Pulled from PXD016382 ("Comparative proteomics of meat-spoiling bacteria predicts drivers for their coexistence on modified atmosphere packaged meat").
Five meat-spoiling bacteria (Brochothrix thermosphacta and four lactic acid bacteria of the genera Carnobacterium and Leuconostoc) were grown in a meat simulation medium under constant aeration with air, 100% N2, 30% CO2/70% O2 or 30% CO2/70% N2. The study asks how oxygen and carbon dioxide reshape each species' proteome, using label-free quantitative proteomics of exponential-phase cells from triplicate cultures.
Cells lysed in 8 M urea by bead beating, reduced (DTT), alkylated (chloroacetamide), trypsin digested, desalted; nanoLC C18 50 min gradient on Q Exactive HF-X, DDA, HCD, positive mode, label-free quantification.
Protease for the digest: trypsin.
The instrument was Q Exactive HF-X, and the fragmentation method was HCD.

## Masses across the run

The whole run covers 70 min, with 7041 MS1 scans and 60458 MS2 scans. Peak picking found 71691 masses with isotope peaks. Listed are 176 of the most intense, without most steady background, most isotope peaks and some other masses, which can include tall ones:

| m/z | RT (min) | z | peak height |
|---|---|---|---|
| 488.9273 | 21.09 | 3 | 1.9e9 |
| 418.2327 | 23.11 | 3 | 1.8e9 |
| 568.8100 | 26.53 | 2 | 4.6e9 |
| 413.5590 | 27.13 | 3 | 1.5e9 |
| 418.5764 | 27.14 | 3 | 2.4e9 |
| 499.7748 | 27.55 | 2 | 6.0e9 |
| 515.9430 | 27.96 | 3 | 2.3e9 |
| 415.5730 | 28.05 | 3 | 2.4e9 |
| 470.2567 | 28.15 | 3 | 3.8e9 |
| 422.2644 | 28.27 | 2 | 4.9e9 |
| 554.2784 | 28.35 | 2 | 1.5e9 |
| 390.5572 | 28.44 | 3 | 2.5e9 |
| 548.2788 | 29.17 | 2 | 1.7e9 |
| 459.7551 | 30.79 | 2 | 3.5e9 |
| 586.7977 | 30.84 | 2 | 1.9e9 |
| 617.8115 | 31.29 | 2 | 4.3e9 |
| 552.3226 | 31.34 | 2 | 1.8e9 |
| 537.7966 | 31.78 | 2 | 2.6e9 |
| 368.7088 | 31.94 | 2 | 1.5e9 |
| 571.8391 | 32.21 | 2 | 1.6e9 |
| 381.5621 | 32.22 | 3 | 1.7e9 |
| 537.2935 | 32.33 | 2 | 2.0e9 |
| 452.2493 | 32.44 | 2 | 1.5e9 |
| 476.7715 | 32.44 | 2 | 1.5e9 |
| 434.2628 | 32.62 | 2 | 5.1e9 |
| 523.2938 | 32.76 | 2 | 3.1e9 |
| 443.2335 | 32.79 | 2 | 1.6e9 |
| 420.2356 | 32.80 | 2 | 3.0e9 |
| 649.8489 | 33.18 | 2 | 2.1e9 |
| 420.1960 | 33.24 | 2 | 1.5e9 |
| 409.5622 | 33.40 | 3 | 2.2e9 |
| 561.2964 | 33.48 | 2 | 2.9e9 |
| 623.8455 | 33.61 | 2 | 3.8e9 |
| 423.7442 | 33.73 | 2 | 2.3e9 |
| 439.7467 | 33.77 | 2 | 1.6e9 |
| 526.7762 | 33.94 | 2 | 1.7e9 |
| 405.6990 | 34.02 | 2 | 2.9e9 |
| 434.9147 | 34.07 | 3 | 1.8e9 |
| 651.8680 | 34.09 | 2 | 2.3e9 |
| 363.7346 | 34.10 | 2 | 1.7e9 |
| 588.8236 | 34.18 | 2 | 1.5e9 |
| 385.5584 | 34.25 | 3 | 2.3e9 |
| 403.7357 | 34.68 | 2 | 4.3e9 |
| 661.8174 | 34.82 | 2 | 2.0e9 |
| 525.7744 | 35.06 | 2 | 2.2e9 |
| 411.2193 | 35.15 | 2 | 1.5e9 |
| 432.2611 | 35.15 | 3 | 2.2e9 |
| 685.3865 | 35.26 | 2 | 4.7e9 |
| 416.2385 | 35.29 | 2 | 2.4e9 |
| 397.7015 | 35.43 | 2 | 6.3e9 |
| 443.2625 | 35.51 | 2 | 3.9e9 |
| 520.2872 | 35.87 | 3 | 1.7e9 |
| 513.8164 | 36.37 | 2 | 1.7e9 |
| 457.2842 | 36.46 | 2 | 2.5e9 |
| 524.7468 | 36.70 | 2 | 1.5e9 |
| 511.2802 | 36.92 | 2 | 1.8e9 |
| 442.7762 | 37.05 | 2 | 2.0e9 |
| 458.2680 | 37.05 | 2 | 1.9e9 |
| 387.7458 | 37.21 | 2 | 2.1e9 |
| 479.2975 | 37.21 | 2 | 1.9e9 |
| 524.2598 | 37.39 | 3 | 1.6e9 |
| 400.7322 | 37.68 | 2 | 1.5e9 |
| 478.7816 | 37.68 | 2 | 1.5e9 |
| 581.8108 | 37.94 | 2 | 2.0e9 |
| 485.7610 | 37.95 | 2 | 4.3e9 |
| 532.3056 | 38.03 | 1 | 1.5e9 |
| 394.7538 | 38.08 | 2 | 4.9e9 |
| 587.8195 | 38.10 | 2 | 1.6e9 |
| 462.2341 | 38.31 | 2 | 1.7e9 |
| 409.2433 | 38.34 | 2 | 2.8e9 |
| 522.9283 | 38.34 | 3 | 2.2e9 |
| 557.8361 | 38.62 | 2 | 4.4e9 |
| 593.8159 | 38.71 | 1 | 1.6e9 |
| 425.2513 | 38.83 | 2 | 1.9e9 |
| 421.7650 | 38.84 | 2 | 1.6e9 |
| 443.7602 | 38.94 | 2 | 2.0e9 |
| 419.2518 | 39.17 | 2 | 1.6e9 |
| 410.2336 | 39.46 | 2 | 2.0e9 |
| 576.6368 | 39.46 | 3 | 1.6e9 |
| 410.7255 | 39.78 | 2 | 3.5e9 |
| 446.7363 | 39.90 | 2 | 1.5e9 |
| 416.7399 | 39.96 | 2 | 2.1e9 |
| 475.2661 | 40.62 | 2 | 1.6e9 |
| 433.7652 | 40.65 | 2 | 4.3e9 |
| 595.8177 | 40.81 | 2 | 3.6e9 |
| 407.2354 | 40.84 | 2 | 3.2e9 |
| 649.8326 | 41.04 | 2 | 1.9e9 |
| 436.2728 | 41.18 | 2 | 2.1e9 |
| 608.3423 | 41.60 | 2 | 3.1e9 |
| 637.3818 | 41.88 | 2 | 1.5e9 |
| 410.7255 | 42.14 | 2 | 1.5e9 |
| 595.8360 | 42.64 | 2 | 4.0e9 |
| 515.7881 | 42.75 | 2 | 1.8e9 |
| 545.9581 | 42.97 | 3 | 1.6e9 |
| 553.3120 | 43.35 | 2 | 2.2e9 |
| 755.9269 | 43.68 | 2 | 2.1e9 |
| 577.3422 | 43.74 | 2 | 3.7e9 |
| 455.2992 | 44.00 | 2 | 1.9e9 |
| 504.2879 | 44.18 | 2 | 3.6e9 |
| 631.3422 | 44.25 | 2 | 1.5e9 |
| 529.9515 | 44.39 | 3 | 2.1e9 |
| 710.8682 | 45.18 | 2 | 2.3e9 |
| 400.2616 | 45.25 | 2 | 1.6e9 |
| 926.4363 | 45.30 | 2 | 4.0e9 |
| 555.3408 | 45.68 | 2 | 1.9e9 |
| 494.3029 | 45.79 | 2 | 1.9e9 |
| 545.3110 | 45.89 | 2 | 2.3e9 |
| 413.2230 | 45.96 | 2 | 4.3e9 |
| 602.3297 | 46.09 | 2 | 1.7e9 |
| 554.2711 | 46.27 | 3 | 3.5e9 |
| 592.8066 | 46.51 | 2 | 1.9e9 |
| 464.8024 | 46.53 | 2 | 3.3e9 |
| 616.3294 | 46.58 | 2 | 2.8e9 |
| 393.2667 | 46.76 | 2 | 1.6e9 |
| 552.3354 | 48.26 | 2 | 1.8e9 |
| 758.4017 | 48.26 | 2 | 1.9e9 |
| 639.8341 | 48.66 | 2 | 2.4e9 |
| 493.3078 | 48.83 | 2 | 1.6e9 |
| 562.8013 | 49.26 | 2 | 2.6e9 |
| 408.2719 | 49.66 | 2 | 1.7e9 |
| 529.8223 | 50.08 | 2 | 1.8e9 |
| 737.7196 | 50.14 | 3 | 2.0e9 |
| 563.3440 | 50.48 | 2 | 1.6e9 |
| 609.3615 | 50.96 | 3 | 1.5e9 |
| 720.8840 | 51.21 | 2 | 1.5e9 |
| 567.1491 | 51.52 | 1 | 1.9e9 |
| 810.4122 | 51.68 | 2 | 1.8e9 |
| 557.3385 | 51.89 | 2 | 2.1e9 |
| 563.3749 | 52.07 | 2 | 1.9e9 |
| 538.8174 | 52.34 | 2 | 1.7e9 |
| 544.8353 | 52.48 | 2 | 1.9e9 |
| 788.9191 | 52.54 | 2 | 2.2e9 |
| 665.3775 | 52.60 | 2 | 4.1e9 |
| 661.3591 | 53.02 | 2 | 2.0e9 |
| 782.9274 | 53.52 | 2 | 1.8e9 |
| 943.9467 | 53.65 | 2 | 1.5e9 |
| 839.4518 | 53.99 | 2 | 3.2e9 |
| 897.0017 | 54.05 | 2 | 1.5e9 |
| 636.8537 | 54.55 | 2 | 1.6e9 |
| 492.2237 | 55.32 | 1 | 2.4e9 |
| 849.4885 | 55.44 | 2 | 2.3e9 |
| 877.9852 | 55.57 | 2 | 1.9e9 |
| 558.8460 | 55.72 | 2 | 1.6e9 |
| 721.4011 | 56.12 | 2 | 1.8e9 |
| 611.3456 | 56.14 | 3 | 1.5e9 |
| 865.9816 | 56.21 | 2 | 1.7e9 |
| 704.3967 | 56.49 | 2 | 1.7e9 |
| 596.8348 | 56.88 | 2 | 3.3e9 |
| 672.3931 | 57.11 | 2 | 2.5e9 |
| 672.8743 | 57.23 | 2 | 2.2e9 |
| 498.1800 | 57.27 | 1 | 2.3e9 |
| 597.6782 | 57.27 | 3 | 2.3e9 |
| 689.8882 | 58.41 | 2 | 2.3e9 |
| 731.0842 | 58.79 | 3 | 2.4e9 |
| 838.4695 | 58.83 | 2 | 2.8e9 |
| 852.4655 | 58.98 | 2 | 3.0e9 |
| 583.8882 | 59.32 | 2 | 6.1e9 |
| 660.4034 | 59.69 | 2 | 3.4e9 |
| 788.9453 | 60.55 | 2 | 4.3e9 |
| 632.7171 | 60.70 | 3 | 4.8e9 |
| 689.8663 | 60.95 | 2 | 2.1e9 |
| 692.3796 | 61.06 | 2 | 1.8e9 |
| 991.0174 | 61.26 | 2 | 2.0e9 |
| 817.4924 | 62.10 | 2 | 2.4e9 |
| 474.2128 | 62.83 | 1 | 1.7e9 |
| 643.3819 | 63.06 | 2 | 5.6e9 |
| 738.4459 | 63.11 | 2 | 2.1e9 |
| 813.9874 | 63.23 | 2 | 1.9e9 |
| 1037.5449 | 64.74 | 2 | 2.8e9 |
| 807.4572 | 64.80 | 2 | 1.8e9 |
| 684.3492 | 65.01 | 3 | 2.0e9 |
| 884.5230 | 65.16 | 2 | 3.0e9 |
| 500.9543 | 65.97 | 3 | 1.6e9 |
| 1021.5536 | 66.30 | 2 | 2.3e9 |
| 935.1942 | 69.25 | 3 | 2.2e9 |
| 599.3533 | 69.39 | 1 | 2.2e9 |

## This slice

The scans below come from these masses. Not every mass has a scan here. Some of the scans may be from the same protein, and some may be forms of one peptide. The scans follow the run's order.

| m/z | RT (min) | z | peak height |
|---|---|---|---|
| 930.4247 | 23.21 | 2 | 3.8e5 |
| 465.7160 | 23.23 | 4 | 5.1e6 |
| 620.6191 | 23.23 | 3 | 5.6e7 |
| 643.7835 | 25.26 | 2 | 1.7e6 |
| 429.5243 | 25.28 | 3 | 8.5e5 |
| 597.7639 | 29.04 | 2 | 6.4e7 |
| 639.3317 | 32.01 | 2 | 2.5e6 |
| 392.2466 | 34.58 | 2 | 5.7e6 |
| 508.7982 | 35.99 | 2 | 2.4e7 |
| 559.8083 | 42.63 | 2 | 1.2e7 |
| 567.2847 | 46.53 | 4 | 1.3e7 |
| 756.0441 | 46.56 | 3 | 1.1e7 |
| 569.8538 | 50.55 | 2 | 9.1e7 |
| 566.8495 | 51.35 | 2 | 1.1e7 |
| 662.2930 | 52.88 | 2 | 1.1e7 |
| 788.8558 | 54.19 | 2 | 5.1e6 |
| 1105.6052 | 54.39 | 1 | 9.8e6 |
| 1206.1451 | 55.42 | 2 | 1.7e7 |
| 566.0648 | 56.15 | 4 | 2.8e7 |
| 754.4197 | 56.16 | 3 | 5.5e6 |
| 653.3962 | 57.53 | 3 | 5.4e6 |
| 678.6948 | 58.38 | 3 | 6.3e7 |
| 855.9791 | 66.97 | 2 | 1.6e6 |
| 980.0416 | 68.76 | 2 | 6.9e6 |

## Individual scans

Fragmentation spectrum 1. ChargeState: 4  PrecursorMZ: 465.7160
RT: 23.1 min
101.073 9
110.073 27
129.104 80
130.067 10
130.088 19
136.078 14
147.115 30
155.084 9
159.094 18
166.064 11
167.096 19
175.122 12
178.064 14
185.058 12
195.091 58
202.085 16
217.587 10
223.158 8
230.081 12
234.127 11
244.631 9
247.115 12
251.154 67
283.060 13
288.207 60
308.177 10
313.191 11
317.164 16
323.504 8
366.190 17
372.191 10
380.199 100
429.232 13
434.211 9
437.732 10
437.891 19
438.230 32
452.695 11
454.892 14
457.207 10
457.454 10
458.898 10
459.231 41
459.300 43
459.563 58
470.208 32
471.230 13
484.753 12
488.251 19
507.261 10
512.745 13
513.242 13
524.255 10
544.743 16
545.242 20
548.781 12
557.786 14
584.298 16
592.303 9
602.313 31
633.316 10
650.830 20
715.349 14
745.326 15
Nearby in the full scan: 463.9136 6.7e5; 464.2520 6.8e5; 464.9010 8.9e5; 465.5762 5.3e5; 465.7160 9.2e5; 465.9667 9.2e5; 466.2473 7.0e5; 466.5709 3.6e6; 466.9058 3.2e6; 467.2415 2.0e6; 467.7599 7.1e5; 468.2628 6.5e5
Peptide call: NDSNEWEQHKEQSTK
Probability: 0.99
Source protein: Uncharacterized protein (CNY62_07170, A0A1D2LSZ7)
Ion assignments: 101.073: imm Q, 110.073: imm H, 129.104: y1-H2O, 130.088: y1-NH3, 147.115: y1, 159.094: y3-H2O 2+, 202.085: a2, 230.081: b2, 372.191: y9 3+, 429.232: y7 2+, 484.753: y8-NH3 2+, 548.781: y9-H2O 2+, 557.786: y9 2+, 592.303: y5, 650.830: y10 2+, 715.349: y11 2+

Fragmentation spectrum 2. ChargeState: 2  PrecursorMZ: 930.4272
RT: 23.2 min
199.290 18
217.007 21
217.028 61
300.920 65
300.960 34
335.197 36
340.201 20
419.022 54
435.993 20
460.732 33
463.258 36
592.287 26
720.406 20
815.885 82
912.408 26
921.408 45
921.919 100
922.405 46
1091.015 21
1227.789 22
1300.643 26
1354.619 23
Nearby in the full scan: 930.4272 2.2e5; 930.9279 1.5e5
Peptide call: NDSNEWEQHKEQSTK
Probability: 0.90
Source protein: Uncharacterized protein (CNY62_07170, A0A1D2LSZ7)
Ion assignments: 335.197: y3, 463.258: y4, 815.885: y13 2+, 921.408: p-H2O 2+, 921.919: p-NH3 2+, 1300.643: y10

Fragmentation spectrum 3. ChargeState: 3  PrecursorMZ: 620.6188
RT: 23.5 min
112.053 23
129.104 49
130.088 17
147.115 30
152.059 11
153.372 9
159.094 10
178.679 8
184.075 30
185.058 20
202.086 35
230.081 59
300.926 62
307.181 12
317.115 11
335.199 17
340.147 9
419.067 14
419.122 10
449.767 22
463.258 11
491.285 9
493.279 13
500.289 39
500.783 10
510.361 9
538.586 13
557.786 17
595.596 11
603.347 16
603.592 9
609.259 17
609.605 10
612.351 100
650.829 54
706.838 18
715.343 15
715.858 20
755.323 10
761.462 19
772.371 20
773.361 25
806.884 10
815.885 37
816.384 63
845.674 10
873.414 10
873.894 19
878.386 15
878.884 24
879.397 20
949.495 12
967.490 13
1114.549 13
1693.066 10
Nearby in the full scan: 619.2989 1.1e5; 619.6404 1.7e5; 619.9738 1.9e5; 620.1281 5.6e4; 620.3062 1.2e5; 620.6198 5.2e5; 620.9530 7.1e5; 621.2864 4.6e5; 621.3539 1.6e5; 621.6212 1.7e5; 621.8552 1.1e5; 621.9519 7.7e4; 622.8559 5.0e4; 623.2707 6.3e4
Same neutral mass as scan 1, in a different charge state and at about the same time. Shared peaks include scan 1's b2, y1, y9 2+, y10 2+ and y11 2+.
Peptide call: NDSNEWEQHKEQSTK
Probability: 0.99
Source protein: Uncharacterized protein (CNY62_07170, A0A1D2LSZ7)
Ion assignments: 129.104: y1-H2O, 130.088: y1-NH3, 147.115: y1, 159.094: y3-H2O 2+, 202.086: a2, 230.081: b2, 317.115: b3, 335.199: y3, 463.258: y4, 557.786: y9 2+, 650.829: y10 2+, 706.838: y11-NH3 2+, 715.343: y11 2+, 772.371: y12 2+, 806.884: y13-H2O 2+, 815.885: y13 2+, 816.384: y13 2+ isotope, 873.414: y14 2+

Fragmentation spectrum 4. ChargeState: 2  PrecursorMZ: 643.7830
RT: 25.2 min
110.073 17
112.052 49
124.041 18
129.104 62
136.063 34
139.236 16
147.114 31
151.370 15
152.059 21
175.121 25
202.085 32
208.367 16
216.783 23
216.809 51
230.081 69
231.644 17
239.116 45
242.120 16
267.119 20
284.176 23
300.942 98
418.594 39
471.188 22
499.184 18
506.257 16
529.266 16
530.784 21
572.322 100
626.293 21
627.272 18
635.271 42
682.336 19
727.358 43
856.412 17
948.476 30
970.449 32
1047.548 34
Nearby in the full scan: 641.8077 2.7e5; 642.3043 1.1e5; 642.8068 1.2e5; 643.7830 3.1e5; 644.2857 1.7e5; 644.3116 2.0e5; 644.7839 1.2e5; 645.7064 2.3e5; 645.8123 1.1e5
Peptide call: NDSNEWEQHK
Probability: 0.99
Source protein: Uncharacterized protein (CNY62_07170, A0A1D2LSZ7)
Ion assignments: 110.073: imm H, 129.104: y1-H2O, 147.114: y1, 202.085: a2, 230.081: b2, 284.176: y2, 635.271: p-NH3 2+, 727.358: y5, 856.412: y6, 970.449: y7

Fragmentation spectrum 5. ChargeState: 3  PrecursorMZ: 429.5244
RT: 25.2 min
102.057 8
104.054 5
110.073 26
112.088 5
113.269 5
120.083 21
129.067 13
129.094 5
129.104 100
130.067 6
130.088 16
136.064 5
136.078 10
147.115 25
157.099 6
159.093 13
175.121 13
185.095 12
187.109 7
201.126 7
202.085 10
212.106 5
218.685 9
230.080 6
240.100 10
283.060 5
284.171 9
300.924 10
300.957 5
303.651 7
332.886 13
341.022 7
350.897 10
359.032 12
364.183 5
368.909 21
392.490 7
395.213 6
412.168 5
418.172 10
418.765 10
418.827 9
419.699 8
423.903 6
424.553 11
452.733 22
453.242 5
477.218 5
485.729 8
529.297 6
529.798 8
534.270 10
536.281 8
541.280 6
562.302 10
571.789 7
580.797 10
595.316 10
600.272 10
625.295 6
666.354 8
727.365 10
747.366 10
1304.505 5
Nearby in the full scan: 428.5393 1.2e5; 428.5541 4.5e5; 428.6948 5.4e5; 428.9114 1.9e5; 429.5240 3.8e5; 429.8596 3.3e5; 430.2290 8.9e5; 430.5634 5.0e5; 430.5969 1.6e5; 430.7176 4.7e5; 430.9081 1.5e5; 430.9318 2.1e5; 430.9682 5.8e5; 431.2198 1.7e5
Same neutral mass as scan 4, in a different charge state and at about the same time. Shared peaks include scan 4's b2, y1, y2 and y5.
Peptide call: NDSNEWEQHK
Probability: 0.99
Source protein: Uncharacterized protein (CNY62_07170, A0A1D2LSZ7)
Ion assignments: 102.057: imm E, 110.073: imm H, 129.104: y1-H2O, 130.088: y1-NH3, 147.115: y1, 159.093: imm W, 202.085: a2, 230.080: b2, 284.171: y2, 364.183: y5 2+, 395.213: y3-NH3, 419.699: y6-H2O 2+, 477.218: y7-NH3 2+, 485.729: y7 2+, 541.280: y4, 727.365: y5

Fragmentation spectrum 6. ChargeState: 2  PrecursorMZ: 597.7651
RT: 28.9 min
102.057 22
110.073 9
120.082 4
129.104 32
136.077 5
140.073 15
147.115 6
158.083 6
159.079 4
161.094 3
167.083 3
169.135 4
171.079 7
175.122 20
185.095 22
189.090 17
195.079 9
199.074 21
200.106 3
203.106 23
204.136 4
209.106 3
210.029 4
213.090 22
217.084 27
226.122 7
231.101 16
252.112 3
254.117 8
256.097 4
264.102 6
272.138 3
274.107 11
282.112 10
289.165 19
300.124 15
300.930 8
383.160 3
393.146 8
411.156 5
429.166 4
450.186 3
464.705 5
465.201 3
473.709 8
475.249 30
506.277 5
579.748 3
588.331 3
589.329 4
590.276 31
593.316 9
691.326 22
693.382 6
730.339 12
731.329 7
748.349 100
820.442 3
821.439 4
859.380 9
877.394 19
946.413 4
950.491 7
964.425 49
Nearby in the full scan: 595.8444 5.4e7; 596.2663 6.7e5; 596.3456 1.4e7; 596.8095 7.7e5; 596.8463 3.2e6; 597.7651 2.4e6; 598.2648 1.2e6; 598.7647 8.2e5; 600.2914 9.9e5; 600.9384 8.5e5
Peptide call: ETSEGTDWNR
Probability: 0.99
Source protein: Uncharacterized protein (CNY62_07170, A0A1D2LSZ7)
Ion assignments: 102.057: a1, 159.079: GT internal, 161.094: TS-CO internal, 171.079: TS-H2O internal, 175.122: y1, 189.090: TS internal, 199.074: SE-H2O internal, 203.106: a2, 213.090: b2-H2O, 217.084: SE internal, 231.101: b2, 256.097: SEG-H2O internal, 272.138: y2-NH3, 274.107: SEG internal, 289.165: y2, 300.124: b3-H2O, 429.166: b4-H2O, 473.709: y8-H2O 2+, 475.249: y3, 590.276: y4, 691.326: y5, 730.339: y6-H2O, 748.349: y6, 859.380: y7-H2O, 877.394: y7, 946.413: y8-H2O, 964.425: y8

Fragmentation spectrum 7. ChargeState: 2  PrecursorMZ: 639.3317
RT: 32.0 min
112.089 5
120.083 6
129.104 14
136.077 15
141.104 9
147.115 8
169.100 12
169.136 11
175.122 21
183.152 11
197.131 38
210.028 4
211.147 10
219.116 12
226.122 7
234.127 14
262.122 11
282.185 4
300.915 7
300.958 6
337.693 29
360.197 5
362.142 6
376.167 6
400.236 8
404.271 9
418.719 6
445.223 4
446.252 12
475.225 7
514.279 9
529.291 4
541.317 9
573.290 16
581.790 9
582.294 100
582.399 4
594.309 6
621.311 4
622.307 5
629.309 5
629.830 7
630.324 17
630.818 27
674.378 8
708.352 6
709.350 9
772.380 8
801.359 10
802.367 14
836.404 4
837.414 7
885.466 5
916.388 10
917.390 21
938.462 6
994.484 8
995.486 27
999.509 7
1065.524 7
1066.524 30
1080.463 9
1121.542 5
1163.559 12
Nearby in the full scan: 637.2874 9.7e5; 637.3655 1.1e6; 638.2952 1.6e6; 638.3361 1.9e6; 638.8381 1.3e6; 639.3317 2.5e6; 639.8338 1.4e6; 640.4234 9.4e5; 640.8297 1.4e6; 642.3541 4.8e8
Peptide call: NFNLDQTNRR
Probability: 0.80
Alternative assignments: another sequence or form 0.20
Source protein: Inorganic phosphate transporter (pitB, A0A1D2KYN1), if the peptide is right
Ion assignments: 112.089: imm R-NH3, 120.083: imm F, 175.122: y1, 234.127: a2, 262.122: b2, 337.693: y5 2+, 376.167: b3, 529.291: y4-NH3, 630.324: p-H2O 2+, 630.818: p-NH3 2+, 674.378: y5, 772.380: y6-NH3, 885.466: y7-NH3, 999.509: y8-NH3
Probable co-eluting peptide: IPAGTQNGTNFR (2+), giving 211.147: b2, 282.185: b3, 594.309: y5, 708.352: y6, 994.484: y9, 1065.524: y10

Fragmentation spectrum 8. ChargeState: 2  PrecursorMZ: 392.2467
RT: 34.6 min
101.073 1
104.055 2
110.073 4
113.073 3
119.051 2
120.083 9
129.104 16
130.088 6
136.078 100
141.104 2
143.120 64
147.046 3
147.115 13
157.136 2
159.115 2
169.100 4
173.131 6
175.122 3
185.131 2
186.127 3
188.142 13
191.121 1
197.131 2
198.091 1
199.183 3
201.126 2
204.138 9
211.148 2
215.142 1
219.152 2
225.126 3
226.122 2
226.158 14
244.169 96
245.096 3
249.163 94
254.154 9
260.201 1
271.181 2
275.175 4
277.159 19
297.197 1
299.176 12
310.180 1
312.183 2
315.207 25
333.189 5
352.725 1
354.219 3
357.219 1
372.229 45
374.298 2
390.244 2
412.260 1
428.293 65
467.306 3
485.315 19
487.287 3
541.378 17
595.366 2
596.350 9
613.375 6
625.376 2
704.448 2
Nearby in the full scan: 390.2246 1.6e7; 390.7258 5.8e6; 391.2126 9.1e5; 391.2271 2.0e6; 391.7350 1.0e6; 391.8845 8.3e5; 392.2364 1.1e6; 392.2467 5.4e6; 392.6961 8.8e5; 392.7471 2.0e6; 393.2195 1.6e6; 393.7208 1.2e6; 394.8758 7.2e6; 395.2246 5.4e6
Peptide call: [+57.0215]-LQIPAGK
Probability: 0.45
Alternative assignments: [+57.0215]-LQLPAGK 0.45
These differ only by I and L, which have the same mass.
Source protein: Uncharacterized protein (CNY62_07170, A0A1D2LSZ7)
Ion assignments for the leading candidate: 101.073: imm Q, 129.104: y1-H2O, 130.088: y1-NH3, 143.120: a1, 147.115: y1, 186.127: y2-H2O, 204.138: y2, 226.122: PAG internal, 271.181: a2, 275.175: y3, 299.176: b2, 354.219: y4-H2O, 372.229: y4, 412.260: b3, 485.315: y5, 596.350: y6-NH3, 613.375: y6

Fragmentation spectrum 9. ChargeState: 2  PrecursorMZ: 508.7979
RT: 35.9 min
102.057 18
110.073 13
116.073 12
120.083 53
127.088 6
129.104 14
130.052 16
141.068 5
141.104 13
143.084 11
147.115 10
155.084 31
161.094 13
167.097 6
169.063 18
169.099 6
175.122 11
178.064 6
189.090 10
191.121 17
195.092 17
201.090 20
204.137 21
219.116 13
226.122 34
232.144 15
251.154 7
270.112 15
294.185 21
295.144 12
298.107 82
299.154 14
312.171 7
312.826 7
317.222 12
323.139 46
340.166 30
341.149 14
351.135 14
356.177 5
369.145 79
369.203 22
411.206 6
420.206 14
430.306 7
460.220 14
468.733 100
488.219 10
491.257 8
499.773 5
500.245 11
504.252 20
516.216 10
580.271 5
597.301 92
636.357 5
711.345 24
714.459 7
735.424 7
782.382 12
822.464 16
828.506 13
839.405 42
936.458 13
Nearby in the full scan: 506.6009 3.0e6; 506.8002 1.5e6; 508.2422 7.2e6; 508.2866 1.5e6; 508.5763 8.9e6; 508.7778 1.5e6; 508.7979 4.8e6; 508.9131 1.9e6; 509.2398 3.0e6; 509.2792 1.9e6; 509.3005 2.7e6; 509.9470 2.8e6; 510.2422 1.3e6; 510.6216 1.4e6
Peptide call: STNGNIIIGK
Probability: 0.90
Source protein: Uncharacterized protein (CNY62_07170, A0A1D2LSZ7)
Ion assignments: 129.104: y1-H2O, 147.115: y1, 161.094: a2, 189.090: b2, 204.137: y2, 317.222: y3, 430.306: y4, 714.459: y7, 828.506: y8

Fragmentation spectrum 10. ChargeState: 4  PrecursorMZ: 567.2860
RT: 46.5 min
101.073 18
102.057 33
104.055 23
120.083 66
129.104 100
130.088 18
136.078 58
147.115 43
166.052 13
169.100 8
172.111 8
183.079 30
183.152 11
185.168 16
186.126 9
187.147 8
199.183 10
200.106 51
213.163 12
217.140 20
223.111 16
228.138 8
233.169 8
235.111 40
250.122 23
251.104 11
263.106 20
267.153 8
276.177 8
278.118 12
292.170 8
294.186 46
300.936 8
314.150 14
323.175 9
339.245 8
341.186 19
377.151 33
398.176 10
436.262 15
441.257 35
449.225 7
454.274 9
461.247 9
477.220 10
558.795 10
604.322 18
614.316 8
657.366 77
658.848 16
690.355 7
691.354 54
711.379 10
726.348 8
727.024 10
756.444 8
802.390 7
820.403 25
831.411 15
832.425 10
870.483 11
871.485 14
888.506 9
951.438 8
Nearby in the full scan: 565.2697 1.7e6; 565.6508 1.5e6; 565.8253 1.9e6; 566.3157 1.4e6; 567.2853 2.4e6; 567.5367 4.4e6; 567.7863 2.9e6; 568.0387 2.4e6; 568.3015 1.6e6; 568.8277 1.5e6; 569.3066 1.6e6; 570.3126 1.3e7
Peptide call: AQNYKPIKQEDMESYFFK
Probability: 0.99
Source protein: Uncharacterized protein (CNY62_07170, A0A1D2LSZ7)
Ion assignments: 101.073: imm Q, 102.057: imm E, 104.055: imm M, 120.083: imm F, 129.104: y1-H2O, 130.088: y1-NH3, 136.078: imm Y, 147.115: y1, 172.111: a2, 183.079: b2-NH3, 200.106: b2, 250.122: NY-CO internal, 276.177: y2-H2O, 278.118: NY internal, 292.170: YK internal, 294.186: y2, 314.150: b3, 339.245: KPI internal, 398.176: SYF internal, 441.257: y3, 477.220: b4, 604.322: y4, 691.354: y5, 711.379: PIKQED internal, 726.348: y11 2+, 802.390: y6-H2O, 820.403: y6, 831.411: y13 2+, 951.438: y7

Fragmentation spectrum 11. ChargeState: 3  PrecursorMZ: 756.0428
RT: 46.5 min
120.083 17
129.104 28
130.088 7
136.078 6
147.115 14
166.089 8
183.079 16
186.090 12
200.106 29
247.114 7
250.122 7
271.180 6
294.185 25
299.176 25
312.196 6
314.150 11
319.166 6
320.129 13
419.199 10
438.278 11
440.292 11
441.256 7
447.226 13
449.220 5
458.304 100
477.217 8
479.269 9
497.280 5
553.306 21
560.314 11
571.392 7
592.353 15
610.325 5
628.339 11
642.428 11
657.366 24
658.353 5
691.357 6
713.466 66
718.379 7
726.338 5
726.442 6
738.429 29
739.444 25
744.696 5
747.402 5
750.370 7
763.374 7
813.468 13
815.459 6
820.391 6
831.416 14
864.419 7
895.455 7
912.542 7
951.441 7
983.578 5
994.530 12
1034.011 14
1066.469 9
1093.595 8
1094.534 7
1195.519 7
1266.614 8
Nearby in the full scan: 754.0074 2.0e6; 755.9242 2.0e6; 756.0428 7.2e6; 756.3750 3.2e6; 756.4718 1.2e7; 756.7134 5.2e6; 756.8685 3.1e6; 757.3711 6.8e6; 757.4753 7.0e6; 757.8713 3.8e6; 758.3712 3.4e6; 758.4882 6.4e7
The same neutral mass as scan 10, at another charge and at about the same time. Recurring here: that scan's b4, y1, y2, y3, y5, y7, y11 2+ and y13 2+.
Peptide call: AQNYKPIKQEDMESYFFK
Probability: 0.99
Source protein: Uncharacterized protein (CNY62_07170, A0A1D2LSZ7)
Ion assignments: 120.083: imm F, 129.104: y1-H2O, 130.088: y1-NH3, 136.078: imm Y, 147.115: y1, 183.079: b2-NH3, 200.106: b2, 294.185: y2, 314.150: b3, 441.256: y3, 449.220: a4, 477.217: b4, 691.357: y5, 726.338: y11 2+, 750.370: p-NH3 3+, 815.459: b7, 831.416: y13 2+, 895.455: y14 2+, 951.441: y7, 1034.011: y16 2+, 1066.469: y8, 1195.519: y9
Probable co-eluting peptide: VM[+15.9949]TAMVTPFDAEGK (2+), giving 247.114: b2, 419.199: b4, 763.374: y7, 864.419: y8, 1094.534: y10, 1266.614: y12

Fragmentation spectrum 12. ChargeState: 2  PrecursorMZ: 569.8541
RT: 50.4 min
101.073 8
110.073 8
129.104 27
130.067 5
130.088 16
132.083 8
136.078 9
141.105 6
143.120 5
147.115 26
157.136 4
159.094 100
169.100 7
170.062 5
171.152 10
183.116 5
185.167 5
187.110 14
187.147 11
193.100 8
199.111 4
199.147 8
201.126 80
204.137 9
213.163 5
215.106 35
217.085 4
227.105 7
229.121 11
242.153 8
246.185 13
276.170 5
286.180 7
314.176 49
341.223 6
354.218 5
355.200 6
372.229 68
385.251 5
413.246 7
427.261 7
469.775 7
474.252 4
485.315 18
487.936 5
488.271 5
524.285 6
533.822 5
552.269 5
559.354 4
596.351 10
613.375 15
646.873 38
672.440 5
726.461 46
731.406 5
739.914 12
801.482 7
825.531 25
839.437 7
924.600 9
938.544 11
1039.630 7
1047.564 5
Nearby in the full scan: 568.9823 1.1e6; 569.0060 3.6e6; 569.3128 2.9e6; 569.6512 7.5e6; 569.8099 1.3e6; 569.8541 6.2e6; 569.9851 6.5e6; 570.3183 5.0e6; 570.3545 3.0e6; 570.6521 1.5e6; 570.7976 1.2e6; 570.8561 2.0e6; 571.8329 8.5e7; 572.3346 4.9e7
Peptide call: VDVVLQLPAGK
Probability: 0.99
Source protein: Uncharacterized protein (CNY62_07170, A0A1D2LSZ7)
Ion assignments: 101.073: imm Q, 129.104: y1-H2O, 130.088: y1-NH3, 141.105: PA-CO internal, 147.115: y1, 169.100: PA internal, 171.152: VV-CO internal, 185.167: VL-CO internal, 187.110: a2, 199.147: VV internal, 204.137: y2, 213.163: VL internal, 215.106: b2, 242.153: LQ internal, 286.180: a3, 314.176: b3, 341.223: VLQ internal, 354.218: y4-H2O, 355.200: y4-NH3, 372.229: y4, 385.251: a4, 413.246: b4, 427.261: DVVL internal, 485.315: y5, 596.351: y6-NH3, 613.375: y6, 726.461: y7, 825.531: y8, 924.600: y9, 1039.630: y10
Probable co-eluting peptide: DIWPEKHEIEALVK (3+), giving 229.121: b2, 246.185: y2, 559.354: y5, 672.440: y6, 801.482: y7, 938.544: y8

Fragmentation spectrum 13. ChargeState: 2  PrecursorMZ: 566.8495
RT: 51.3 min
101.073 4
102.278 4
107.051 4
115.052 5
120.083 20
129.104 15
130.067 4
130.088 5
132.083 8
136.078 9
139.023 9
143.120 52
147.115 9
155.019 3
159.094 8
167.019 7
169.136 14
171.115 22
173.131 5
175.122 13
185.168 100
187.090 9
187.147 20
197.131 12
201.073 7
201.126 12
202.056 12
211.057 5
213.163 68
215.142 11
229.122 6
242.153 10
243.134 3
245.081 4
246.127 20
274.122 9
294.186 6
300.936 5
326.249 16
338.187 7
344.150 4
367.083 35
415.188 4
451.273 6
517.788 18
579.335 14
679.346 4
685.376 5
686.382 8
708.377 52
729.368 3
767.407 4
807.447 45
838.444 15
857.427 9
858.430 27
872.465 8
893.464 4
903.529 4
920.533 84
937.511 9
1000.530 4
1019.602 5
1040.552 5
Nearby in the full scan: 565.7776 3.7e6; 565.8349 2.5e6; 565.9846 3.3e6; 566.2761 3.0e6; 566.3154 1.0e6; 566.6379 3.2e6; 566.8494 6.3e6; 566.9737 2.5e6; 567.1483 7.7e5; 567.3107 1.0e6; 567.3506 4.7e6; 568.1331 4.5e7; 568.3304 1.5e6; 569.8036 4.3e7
Peptide call: LVLVEQIYR
Probability: 0.99
Source protein: Ribosomal RNA large subunit methyltransferase H (rlmH, A0A1D2LF38)
Ion assignments: 101.073: imm Q, 136.078: imm Y, 175.122: y1, 185.168: a2, 201.126: VE-CO internal, 213.163: b2, 229.122: VE internal, 242.153: QI internal, 326.249: b3, 338.187: y2, 451.273: y3, 579.335: y4, 708.377: y5, 807.447: y6, 920.533: y7, 1019.602: y8

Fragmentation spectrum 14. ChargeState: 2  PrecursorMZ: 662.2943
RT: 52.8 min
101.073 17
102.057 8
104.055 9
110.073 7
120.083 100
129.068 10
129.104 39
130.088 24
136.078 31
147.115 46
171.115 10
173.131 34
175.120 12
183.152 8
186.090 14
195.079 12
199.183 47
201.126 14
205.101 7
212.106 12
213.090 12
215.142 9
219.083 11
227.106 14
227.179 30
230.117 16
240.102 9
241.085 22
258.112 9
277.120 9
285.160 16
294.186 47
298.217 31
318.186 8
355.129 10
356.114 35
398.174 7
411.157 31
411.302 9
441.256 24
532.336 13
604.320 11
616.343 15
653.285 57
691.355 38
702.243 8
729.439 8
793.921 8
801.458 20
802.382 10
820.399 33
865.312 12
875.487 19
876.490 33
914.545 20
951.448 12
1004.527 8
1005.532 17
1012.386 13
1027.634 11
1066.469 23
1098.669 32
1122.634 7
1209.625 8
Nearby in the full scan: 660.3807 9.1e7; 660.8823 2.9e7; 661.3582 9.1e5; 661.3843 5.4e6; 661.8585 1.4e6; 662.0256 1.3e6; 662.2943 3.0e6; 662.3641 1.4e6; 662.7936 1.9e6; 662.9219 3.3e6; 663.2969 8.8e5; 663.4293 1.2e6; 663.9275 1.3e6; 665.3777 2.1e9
Compared with scan 11, this peptide measures about 942.53 Da lighter. Shared peaks include that scan's y1, y2, y3, y5, y7 and y8.
Peptide call: QEDMESYFFK
Probability: 0.99
Source protein: Uncharacterized protein (CNY62_07170, A0A1D2LSZ7)
Ion assignments: 101.073: a1, 102.057: imm E, 104.055: imm M, 120.083: imm F, 129.104: y1-H2O, 130.088: y1-NH3, 136.078: imm Y, 147.115: y1, 230.117: a2, 240.102: b2-H2O, 241.085: b2-NH3, 258.112: b2, 294.186: y2, 355.129: b3-H2O, 356.114: b3-NH3, 398.174: SYF internal, 441.256: y3, 604.320: y4, 653.285: p-H2O 2+, 691.355: y5, 702.243: b6-H2O, 802.382: y6-H2O, 820.399: y6, 865.312: b7-H2O, 951.448: y7, 1012.386: b8-H2O, 1066.469: y8
Probable co-eluting peptide: IIALIEQQGIVK (2+), giving 227.179: b2, 298.217: b3, 411.302: b4, 801.458: y7, 914.545: y8, 1027.634: y9, 1098.669: y10

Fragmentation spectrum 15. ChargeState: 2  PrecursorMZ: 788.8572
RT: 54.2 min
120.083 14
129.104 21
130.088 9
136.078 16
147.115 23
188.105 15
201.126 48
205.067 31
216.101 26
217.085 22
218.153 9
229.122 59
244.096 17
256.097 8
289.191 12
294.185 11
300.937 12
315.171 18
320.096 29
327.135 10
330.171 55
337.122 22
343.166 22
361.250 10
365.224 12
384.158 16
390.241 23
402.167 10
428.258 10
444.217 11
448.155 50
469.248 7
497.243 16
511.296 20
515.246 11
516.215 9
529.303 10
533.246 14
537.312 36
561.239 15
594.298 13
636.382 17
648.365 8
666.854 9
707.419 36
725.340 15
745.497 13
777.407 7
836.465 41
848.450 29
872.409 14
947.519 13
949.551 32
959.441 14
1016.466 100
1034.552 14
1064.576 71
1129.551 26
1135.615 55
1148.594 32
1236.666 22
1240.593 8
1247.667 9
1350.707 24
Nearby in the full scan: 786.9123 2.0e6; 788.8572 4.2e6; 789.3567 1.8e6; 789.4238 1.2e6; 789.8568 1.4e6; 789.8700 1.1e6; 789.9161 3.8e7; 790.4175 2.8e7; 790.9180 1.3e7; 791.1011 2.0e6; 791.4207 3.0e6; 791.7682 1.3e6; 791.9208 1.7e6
Peptide call: M[+15.9949]GDQIGSFMNDAFK
Probability: 0.99
Source protein: Uncharacterized protein (CNY62_07170, A0A1D2LSZ7)
Ion assignments: 120.083: imm F, 129.104: y1-H2O, 130.088: y1-NH3, 147.115: y1, 205.067: b2, 256.097: b3-CH4SO, 294.185: y2, 320.096: b3, 365.224: y3, 384.158: b4-CH4SO, 448.155: b4, 497.243: b5-CH4SO, 533.246: a5, 561.239: b5, 594.298: y5, 725.340: y6, 872.409: y7, 959.441: y8, 1016.466: y9, 1129.551: y10, 1240.593: y11-NH3
Probable co-eluting peptide: TDLVNSVAEATELSK (2+), giving 217.085: b2, 330.171: b3, 648.365: y6, 777.407: y7, 848.450: y8, 947.519: y9, 1034.552: y10, 1148.594: y11, 1247.667: y12

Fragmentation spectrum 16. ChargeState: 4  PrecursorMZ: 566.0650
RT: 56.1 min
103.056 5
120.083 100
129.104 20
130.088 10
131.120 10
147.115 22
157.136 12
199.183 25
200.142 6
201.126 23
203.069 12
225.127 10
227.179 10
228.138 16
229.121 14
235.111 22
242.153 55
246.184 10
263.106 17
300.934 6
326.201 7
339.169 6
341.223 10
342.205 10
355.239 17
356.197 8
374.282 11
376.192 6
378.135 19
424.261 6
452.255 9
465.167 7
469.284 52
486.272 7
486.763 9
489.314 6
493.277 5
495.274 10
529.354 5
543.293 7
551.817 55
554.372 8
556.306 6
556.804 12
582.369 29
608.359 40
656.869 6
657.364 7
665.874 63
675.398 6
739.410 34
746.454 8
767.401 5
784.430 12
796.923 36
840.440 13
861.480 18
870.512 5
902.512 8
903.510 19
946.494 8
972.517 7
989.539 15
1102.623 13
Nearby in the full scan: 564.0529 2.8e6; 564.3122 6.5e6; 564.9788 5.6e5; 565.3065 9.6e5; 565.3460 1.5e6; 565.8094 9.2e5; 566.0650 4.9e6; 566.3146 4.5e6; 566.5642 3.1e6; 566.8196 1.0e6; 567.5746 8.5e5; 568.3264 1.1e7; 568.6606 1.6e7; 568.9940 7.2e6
Peptide call: IQLNLSDFDILQDEKDKVK
Probability: 0.99
Source protein: Uncharacterized protein (CNY62_07170, A0A1D2LSZ7)
Ion assignments: 120.083: imm F, 129.104: y1-H2O, 130.088: y1-NH3, 147.115: y1, 199.183: IL-CO internal, 200.142: LN-CO internal, 201.126: LS internal, 203.069: SD internal, 225.127: b2-NH3, 227.179: IL internal, 228.138: LN internal, 229.121: DI internal, 235.111: DF-CO internal, 242.153: b2, 246.184: y2, 263.106: DF internal, 341.223: LNL internal, 342.205: DIL internal, 355.239: b3, 356.197: QLN internal, 374.282: y3, 376.192: FDI internal, 378.135: DFD internal, 452.255: b4-NH3, 465.167: SDFD internal, 469.284: b4, 486.272: y8-H2O 2+, 486.763: y8-NH3 2+, 489.314: y4, 493.277: y12 3+, 495.274: y8 2+, 551.817: y9 2+, 554.372: a5, 582.369: b5, 608.359: y10 2+, 656.869: y11-H2O 2+, 657.364: y11-NH3 2+, 665.874: y11 2+, 739.410: y12 2+, 746.454: y6, 767.401: b7-NH3, 784.430: b7, 796.923: y13 2+, 840.440: y14 2+, 861.480: y7, 972.517: y8-NH3, 989.539: y8, 1102.623: y9

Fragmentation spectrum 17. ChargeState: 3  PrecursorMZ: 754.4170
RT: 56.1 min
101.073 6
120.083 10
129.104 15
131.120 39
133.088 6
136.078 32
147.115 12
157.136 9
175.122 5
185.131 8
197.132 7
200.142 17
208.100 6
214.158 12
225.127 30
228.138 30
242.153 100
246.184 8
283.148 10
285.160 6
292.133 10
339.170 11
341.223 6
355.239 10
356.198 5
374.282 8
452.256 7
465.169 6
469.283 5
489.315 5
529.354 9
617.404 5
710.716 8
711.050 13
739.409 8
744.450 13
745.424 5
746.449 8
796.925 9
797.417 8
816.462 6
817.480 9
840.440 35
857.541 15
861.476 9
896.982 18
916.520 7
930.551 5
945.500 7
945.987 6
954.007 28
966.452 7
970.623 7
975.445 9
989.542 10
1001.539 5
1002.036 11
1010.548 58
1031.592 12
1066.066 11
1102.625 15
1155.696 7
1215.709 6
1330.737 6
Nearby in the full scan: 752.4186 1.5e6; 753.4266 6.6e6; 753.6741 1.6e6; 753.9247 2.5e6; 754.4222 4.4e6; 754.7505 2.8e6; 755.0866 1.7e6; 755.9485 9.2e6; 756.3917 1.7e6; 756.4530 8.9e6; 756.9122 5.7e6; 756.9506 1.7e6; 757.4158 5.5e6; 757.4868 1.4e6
Same neutral mass as scan 16, at another charge and at about the same time. Recurring here: that scan's y4, y6, y7, y8, y9, y12 2+, y13 2+ and y14 2+.
Peptide call: IQLNLSDFDILQDEKDKVK
Probability: 0.99
Source protein: Uncharacterized protein (CNY62_07170, A0A1D2LSZ7)
Ion assignments: 101.073: imm Q, 120.083: imm F, 129.104: y1-H2O, 147.115: y1, 200.142: LN-CO internal, 214.158: a2, 225.127: b2-NH3, 228.138: LN internal, 242.153: b2, 246.184: y2, 341.223: LNL internal, 355.239: b3, 356.198: QLN internal, 374.282: y3, 452.256: b4-NH3, 465.169: SDFD internal, 469.283: b4, 489.315: y4, 617.404: y5, 739.409: y12 2+, 746.449: y6, 796.925: y13 2+, 840.440: y14 2+, 861.476: y7, 896.982: y15 2+, 945.500: y16-NH3 2+, 954.007: y16 2+, 989.542: y8, 1001.539: y17-H2O 2+, 1002.036: y17-NH3 2+, 1010.548: y17 2+, 1066.066: y18-NH3 2+, 1102.625: y9, 1215.709: y10, 1330.737: y11

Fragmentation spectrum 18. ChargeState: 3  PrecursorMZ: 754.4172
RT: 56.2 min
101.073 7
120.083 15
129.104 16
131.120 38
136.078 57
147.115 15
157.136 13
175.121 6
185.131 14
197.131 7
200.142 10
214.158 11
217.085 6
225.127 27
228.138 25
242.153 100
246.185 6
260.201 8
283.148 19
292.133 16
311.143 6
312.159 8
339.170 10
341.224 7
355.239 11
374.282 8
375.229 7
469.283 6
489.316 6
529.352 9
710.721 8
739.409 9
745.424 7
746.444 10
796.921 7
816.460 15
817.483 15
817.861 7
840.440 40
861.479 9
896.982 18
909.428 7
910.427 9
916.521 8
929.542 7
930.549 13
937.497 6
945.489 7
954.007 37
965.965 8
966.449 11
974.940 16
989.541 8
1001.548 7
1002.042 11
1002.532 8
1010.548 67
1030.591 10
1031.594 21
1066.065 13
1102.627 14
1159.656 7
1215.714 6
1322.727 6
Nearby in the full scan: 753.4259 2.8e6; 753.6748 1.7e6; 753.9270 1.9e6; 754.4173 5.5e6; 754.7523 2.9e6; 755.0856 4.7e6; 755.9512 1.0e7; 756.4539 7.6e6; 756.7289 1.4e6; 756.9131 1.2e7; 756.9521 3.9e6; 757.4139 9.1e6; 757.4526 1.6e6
Same precursor as scan 17 and at about the same time. Recurring here: scan 17's y9, y10, y12 2+, y13 2+, y14 2+, y15 2+, y16 2+ and y17 2+.
Peptide call: IQLNLSDFDILQDEKDKVK
Probability: 0.99
Source protein: Uncharacterized protein (CNY62_07170, A0A1D2LSZ7)
Ion assignments: 101.073: imm Q, 120.083: imm F, 129.104: y1-H2O, 147.115: y1, 200.142: LN-CO internal, 214.158: a2, 225.127: b2-NH3, 228.138: LN internal, 242.153: b2, 246.185: y2, 341.224: LNL internal, 355.239: b3, 374.282: y3, 469.283: b4, 739.409: y12 2+, 746.444: y6, 796.921: y13 2+, 840.440: y14 2+, 861.479: y7, 896.982: y15 2+, 945.489: y16-NH3 2+, 954.007: y16 2+, 989.541: y8, 1001.548: y17-H2O 2+, 1002.042: y17-NH3 2+, 1010.548: y17 2+, 1066.065: y18-NH3 2+, 1102.627: y9, 1215.714: y10
Probable co-eluting peptide: ALYQTIAEQIDLK (2+), giving 185.131: b2, 260.201: y2, 375.229: y3, 745.424: y6, 816.460: y7, 929.542: y8, 1030.591: y9

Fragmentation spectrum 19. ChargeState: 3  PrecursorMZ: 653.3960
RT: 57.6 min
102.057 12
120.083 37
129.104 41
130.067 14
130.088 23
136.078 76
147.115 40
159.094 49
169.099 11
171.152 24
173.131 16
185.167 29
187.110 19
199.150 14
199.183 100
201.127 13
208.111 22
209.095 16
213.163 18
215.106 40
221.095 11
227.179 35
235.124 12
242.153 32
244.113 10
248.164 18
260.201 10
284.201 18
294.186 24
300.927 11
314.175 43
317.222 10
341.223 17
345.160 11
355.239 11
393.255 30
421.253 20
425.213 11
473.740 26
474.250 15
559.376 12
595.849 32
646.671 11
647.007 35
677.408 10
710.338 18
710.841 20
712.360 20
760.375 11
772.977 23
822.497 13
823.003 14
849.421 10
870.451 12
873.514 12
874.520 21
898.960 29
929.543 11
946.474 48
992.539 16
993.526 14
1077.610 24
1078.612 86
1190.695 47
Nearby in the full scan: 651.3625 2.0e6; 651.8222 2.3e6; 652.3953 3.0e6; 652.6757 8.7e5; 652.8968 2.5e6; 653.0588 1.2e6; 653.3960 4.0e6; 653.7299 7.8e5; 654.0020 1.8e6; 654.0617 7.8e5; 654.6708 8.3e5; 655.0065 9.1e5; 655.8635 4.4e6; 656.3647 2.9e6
Peptide call: VDVVLQLPAGKYDLISVK at M+1
Probability: 0.85
Alternative assignments: another sequence or form 0.15
Source protein: Uncharacterized protein (CNY62_07170, A0A1D2LSZ7)
Ion assignments: 129.104: y1-H2O, 130.088: y1-NH3, 136.078: imm Y, 147.115: y1, 187.110: a2, 215.106: b2, 314.175: b3, 341.223: VLQ internal, 355.239: LQL internal, 595.849: y11 2+, 772.977: y14 2+, 822.497: y15 2+, 823.003: y15 2+ isotope, 929.543: y17 2+, 1190.695: y11

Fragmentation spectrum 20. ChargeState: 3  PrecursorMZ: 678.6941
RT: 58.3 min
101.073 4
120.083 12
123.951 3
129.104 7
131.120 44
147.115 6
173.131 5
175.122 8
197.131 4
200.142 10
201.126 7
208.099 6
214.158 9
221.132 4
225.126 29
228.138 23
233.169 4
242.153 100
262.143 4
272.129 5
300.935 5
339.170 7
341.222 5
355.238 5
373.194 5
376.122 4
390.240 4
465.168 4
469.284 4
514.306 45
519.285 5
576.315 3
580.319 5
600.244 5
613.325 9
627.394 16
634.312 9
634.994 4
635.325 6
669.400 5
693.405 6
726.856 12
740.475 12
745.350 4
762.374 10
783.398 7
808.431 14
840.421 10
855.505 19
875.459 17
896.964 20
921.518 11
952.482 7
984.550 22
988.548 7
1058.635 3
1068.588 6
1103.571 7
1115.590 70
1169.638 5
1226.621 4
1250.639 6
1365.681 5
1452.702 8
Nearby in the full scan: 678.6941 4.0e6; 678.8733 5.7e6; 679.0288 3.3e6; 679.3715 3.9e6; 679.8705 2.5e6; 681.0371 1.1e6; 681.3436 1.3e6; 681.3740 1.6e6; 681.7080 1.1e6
Compared with scan 17, the neutral mass is about 227.17 Da lighter. The peaks in common include that scan's b2, b3, b4 and y1. Moved by the same mass: scan 17's y4 to 262.143 (y2 here), y5 to 390.240 (y3 here), y6 to 519.285 (y4 here), y7 to 634.312 (y5 here), y8 to 762.374 (y6 here).
Peptide call: IQLNLSDFDILQDEKDK
Probability: 0.99
Source protein: Uncharacterized protein (CNY62_07170, A0A1D2LSZ7)
Ion assignments: 101.073: imm Q, 120.083: imm F, 129.104: y1-H2O, 147.115: y1, 173.131: LS-CO internal, 200.142: LN-CO internal, 201.126: LS internal, 214.158: a2, 225.126: b2-NH3, 228.138: LN internal, 242.153: b2, 262.143: y2, 341.222: LNL internal, 355.238: b3, 390.240: y3, 465.168: SDFD internal, 469.284: b4, 519.285: y4, 634.312: y5, 669.400: b6, 726.856: y12 2+, 745.350: y6-NH3, 762.374: y6, 783.398: y13 2+, 840.421: y14 2+, 875.459: y7, 896.964: y15 2+, 952.482: y16-NH3 2+, 988.548: y8, 1103.571: y9, 1250.639: y10, 1365.681: y11, 1452.702: y12
Probable co-eluting peptide: LQMEDLLPLER (2+), giving 175.122: y1, 373.194: b3, 514.306: y4, 627.394: y5, 740.475: y6, 855.505: y7, 984.550: y8, 1115.590: y9

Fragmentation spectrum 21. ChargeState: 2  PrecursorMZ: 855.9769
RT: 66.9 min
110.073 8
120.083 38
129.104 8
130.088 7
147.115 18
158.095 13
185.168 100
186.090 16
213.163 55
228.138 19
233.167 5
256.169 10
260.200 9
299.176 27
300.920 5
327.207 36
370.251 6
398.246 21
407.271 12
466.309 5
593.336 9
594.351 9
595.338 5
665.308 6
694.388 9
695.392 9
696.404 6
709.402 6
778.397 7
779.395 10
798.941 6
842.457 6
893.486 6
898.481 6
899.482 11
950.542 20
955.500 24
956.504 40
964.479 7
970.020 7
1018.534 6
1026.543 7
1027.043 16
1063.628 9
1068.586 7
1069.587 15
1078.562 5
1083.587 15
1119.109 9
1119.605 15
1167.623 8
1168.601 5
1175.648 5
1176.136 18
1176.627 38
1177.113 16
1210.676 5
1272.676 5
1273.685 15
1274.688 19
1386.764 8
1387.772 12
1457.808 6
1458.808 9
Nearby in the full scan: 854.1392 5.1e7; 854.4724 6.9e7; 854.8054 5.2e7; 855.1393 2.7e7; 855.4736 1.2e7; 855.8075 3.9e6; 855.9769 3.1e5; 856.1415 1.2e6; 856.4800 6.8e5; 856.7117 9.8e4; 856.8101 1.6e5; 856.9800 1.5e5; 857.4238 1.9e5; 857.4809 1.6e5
Peptide call: AAIMNFLGAISFTGVAK
Probability: 0.80
Alternative assignments: another sequence or form 0.20
Source protein: Inorganic phosphate transporter (pitB, A0A1D2KYN1), if the peptide is right
Ion assignments: 120.083: imm F, 129.104: y1-H2O, 130.088: y1-NH3, 147.115: y1, 256.169: b3, 709.402: y7, 950.542: y10, 1063.628: y11

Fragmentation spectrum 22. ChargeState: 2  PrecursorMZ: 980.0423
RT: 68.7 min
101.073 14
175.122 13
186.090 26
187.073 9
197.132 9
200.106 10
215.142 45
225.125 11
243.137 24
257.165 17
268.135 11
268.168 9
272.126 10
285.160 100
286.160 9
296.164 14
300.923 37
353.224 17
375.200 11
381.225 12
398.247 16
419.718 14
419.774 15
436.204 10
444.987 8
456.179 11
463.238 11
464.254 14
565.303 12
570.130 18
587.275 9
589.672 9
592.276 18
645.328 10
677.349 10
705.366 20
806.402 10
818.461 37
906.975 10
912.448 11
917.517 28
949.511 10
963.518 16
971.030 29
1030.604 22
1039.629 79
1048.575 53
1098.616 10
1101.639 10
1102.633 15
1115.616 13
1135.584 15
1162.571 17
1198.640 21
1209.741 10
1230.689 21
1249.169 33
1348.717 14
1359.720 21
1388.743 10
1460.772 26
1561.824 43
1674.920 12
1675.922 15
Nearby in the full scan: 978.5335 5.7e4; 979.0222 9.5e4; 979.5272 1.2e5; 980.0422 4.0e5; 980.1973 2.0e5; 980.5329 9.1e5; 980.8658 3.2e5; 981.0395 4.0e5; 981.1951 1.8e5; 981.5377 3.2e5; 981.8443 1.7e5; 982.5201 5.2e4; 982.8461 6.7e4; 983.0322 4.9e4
Peptide call: QGVITTEEALVLLENMAK
Probability: 0.99
Source protein: Uncharacterized protein (CNY62_07170, A0A1D2LSZ7)
Ion assignments: 101.073: a1, 186.090: b2, 257.165: a3, 268.135: b3-NH3, 285.160: b3, 398.247: b4, 463.238: y4, 592.276: y5, 705.366: y6, 818.461: y7, 912.448: b9-NH3, 917.517: y8, 971.030: p-H2O 2+, 1030.604: y9, 1101.639: y10, 1230.689: y11, 1359.720: y12, 1460.772: y13, 1561.824: y14, 1674.920: y15, 1675.922: y15 isotope

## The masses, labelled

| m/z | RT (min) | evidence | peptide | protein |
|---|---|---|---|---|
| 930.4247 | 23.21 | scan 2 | NDSNEWEQHKEQSTK | Uncharacterized protein (A0A1D2LSZ7) |
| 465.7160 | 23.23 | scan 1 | NDSNEWEQHKEQSTK | Uncharacterized protein (A0A1D2LSZ7) |
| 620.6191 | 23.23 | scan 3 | NDSNEWEQHKEQSTK | Uncharacterized protein (A0A1D2LSZ7) |
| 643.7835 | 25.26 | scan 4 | NDSNEWEQHK | Uncharacterized protein (A0A1D2LSZ7) |
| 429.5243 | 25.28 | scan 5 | NDSNEWEQHK | Uncharacterized protein (A0A1D2LSZ7) |
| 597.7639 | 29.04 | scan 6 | ETSEGTDWNR | Uncharacterized protein (A0A1D2LSZ7) |
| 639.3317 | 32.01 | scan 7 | NFNLDQTNRR (uncertain) | pitB, if the peptide is right |
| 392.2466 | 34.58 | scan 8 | [+57.0215]-LQIPAGK (I or L uncertain) | Uncharacterized protein (A0A1D2LSZ7) |
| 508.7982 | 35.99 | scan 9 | STNGNIIIGK | Uncharacterized protein (A0A1D2LSZ7) |
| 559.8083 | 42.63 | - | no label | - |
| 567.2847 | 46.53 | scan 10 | AQNYKPIKQEDMESYFFK | Uncharacterized protein (A0A1D2LSZ7) |
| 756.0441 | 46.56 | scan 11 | AQNYKPIKQEDMESYFFK | Uncharacterized protein (A0A1D2LSZ7) |
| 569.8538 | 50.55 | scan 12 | VDVVLQLPAGK | Uncharacterized protein (A0A1D2LSZ7) |
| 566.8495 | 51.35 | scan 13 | LVLVEQIYR | rlmH |
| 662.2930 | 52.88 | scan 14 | QEDMESYFFK | Uncharacterized protein (A0A1D2LSZ7) |
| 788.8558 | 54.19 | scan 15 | M[+15.9949]GDQIGSFMNDAFK | Uncharacterized protein (A0A1D2LSZ7) |
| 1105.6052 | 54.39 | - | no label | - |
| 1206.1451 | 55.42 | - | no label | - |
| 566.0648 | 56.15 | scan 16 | IQLNLSDFDILQDEKDKVK | Uncharacterized protein (A0A1D2LSZ7) |
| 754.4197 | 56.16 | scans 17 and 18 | IQLNLSDFDILQDEKDKVK | Uncharacterized protein (A0A1D2LSZ7) |
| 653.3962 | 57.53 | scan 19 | VDVVLQLPAGKYDLISVK at M+1 | Uncharacterized protein (A0A1D2LSZ7) |
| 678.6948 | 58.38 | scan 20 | IQLNLSDFDILQDEKDK | Uncharacterized protein (A0A1D2LSZ7) |
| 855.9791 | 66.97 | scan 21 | AAIMNFLGAISFTGVAK (uncertain) | pitB, if the peptide is right |
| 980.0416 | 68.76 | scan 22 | QGVITTEEALVLLENMAK | Uncharacterized protein (A0A1D2LSZ7) |

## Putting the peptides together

- Scans 1, 2, 3, 4, 5, 6, 8, 9, 10, 11, 12, 14, 15, 16, 17, 18, 19, 20 and 22: 13 peptides of Uncharacterized protein (CNY62_07170, A0A1D2LSZ7). These scans cover residues 14-31, 70-108, 162-179, 201-218, 238-247 and 341-359 of its 392 residues.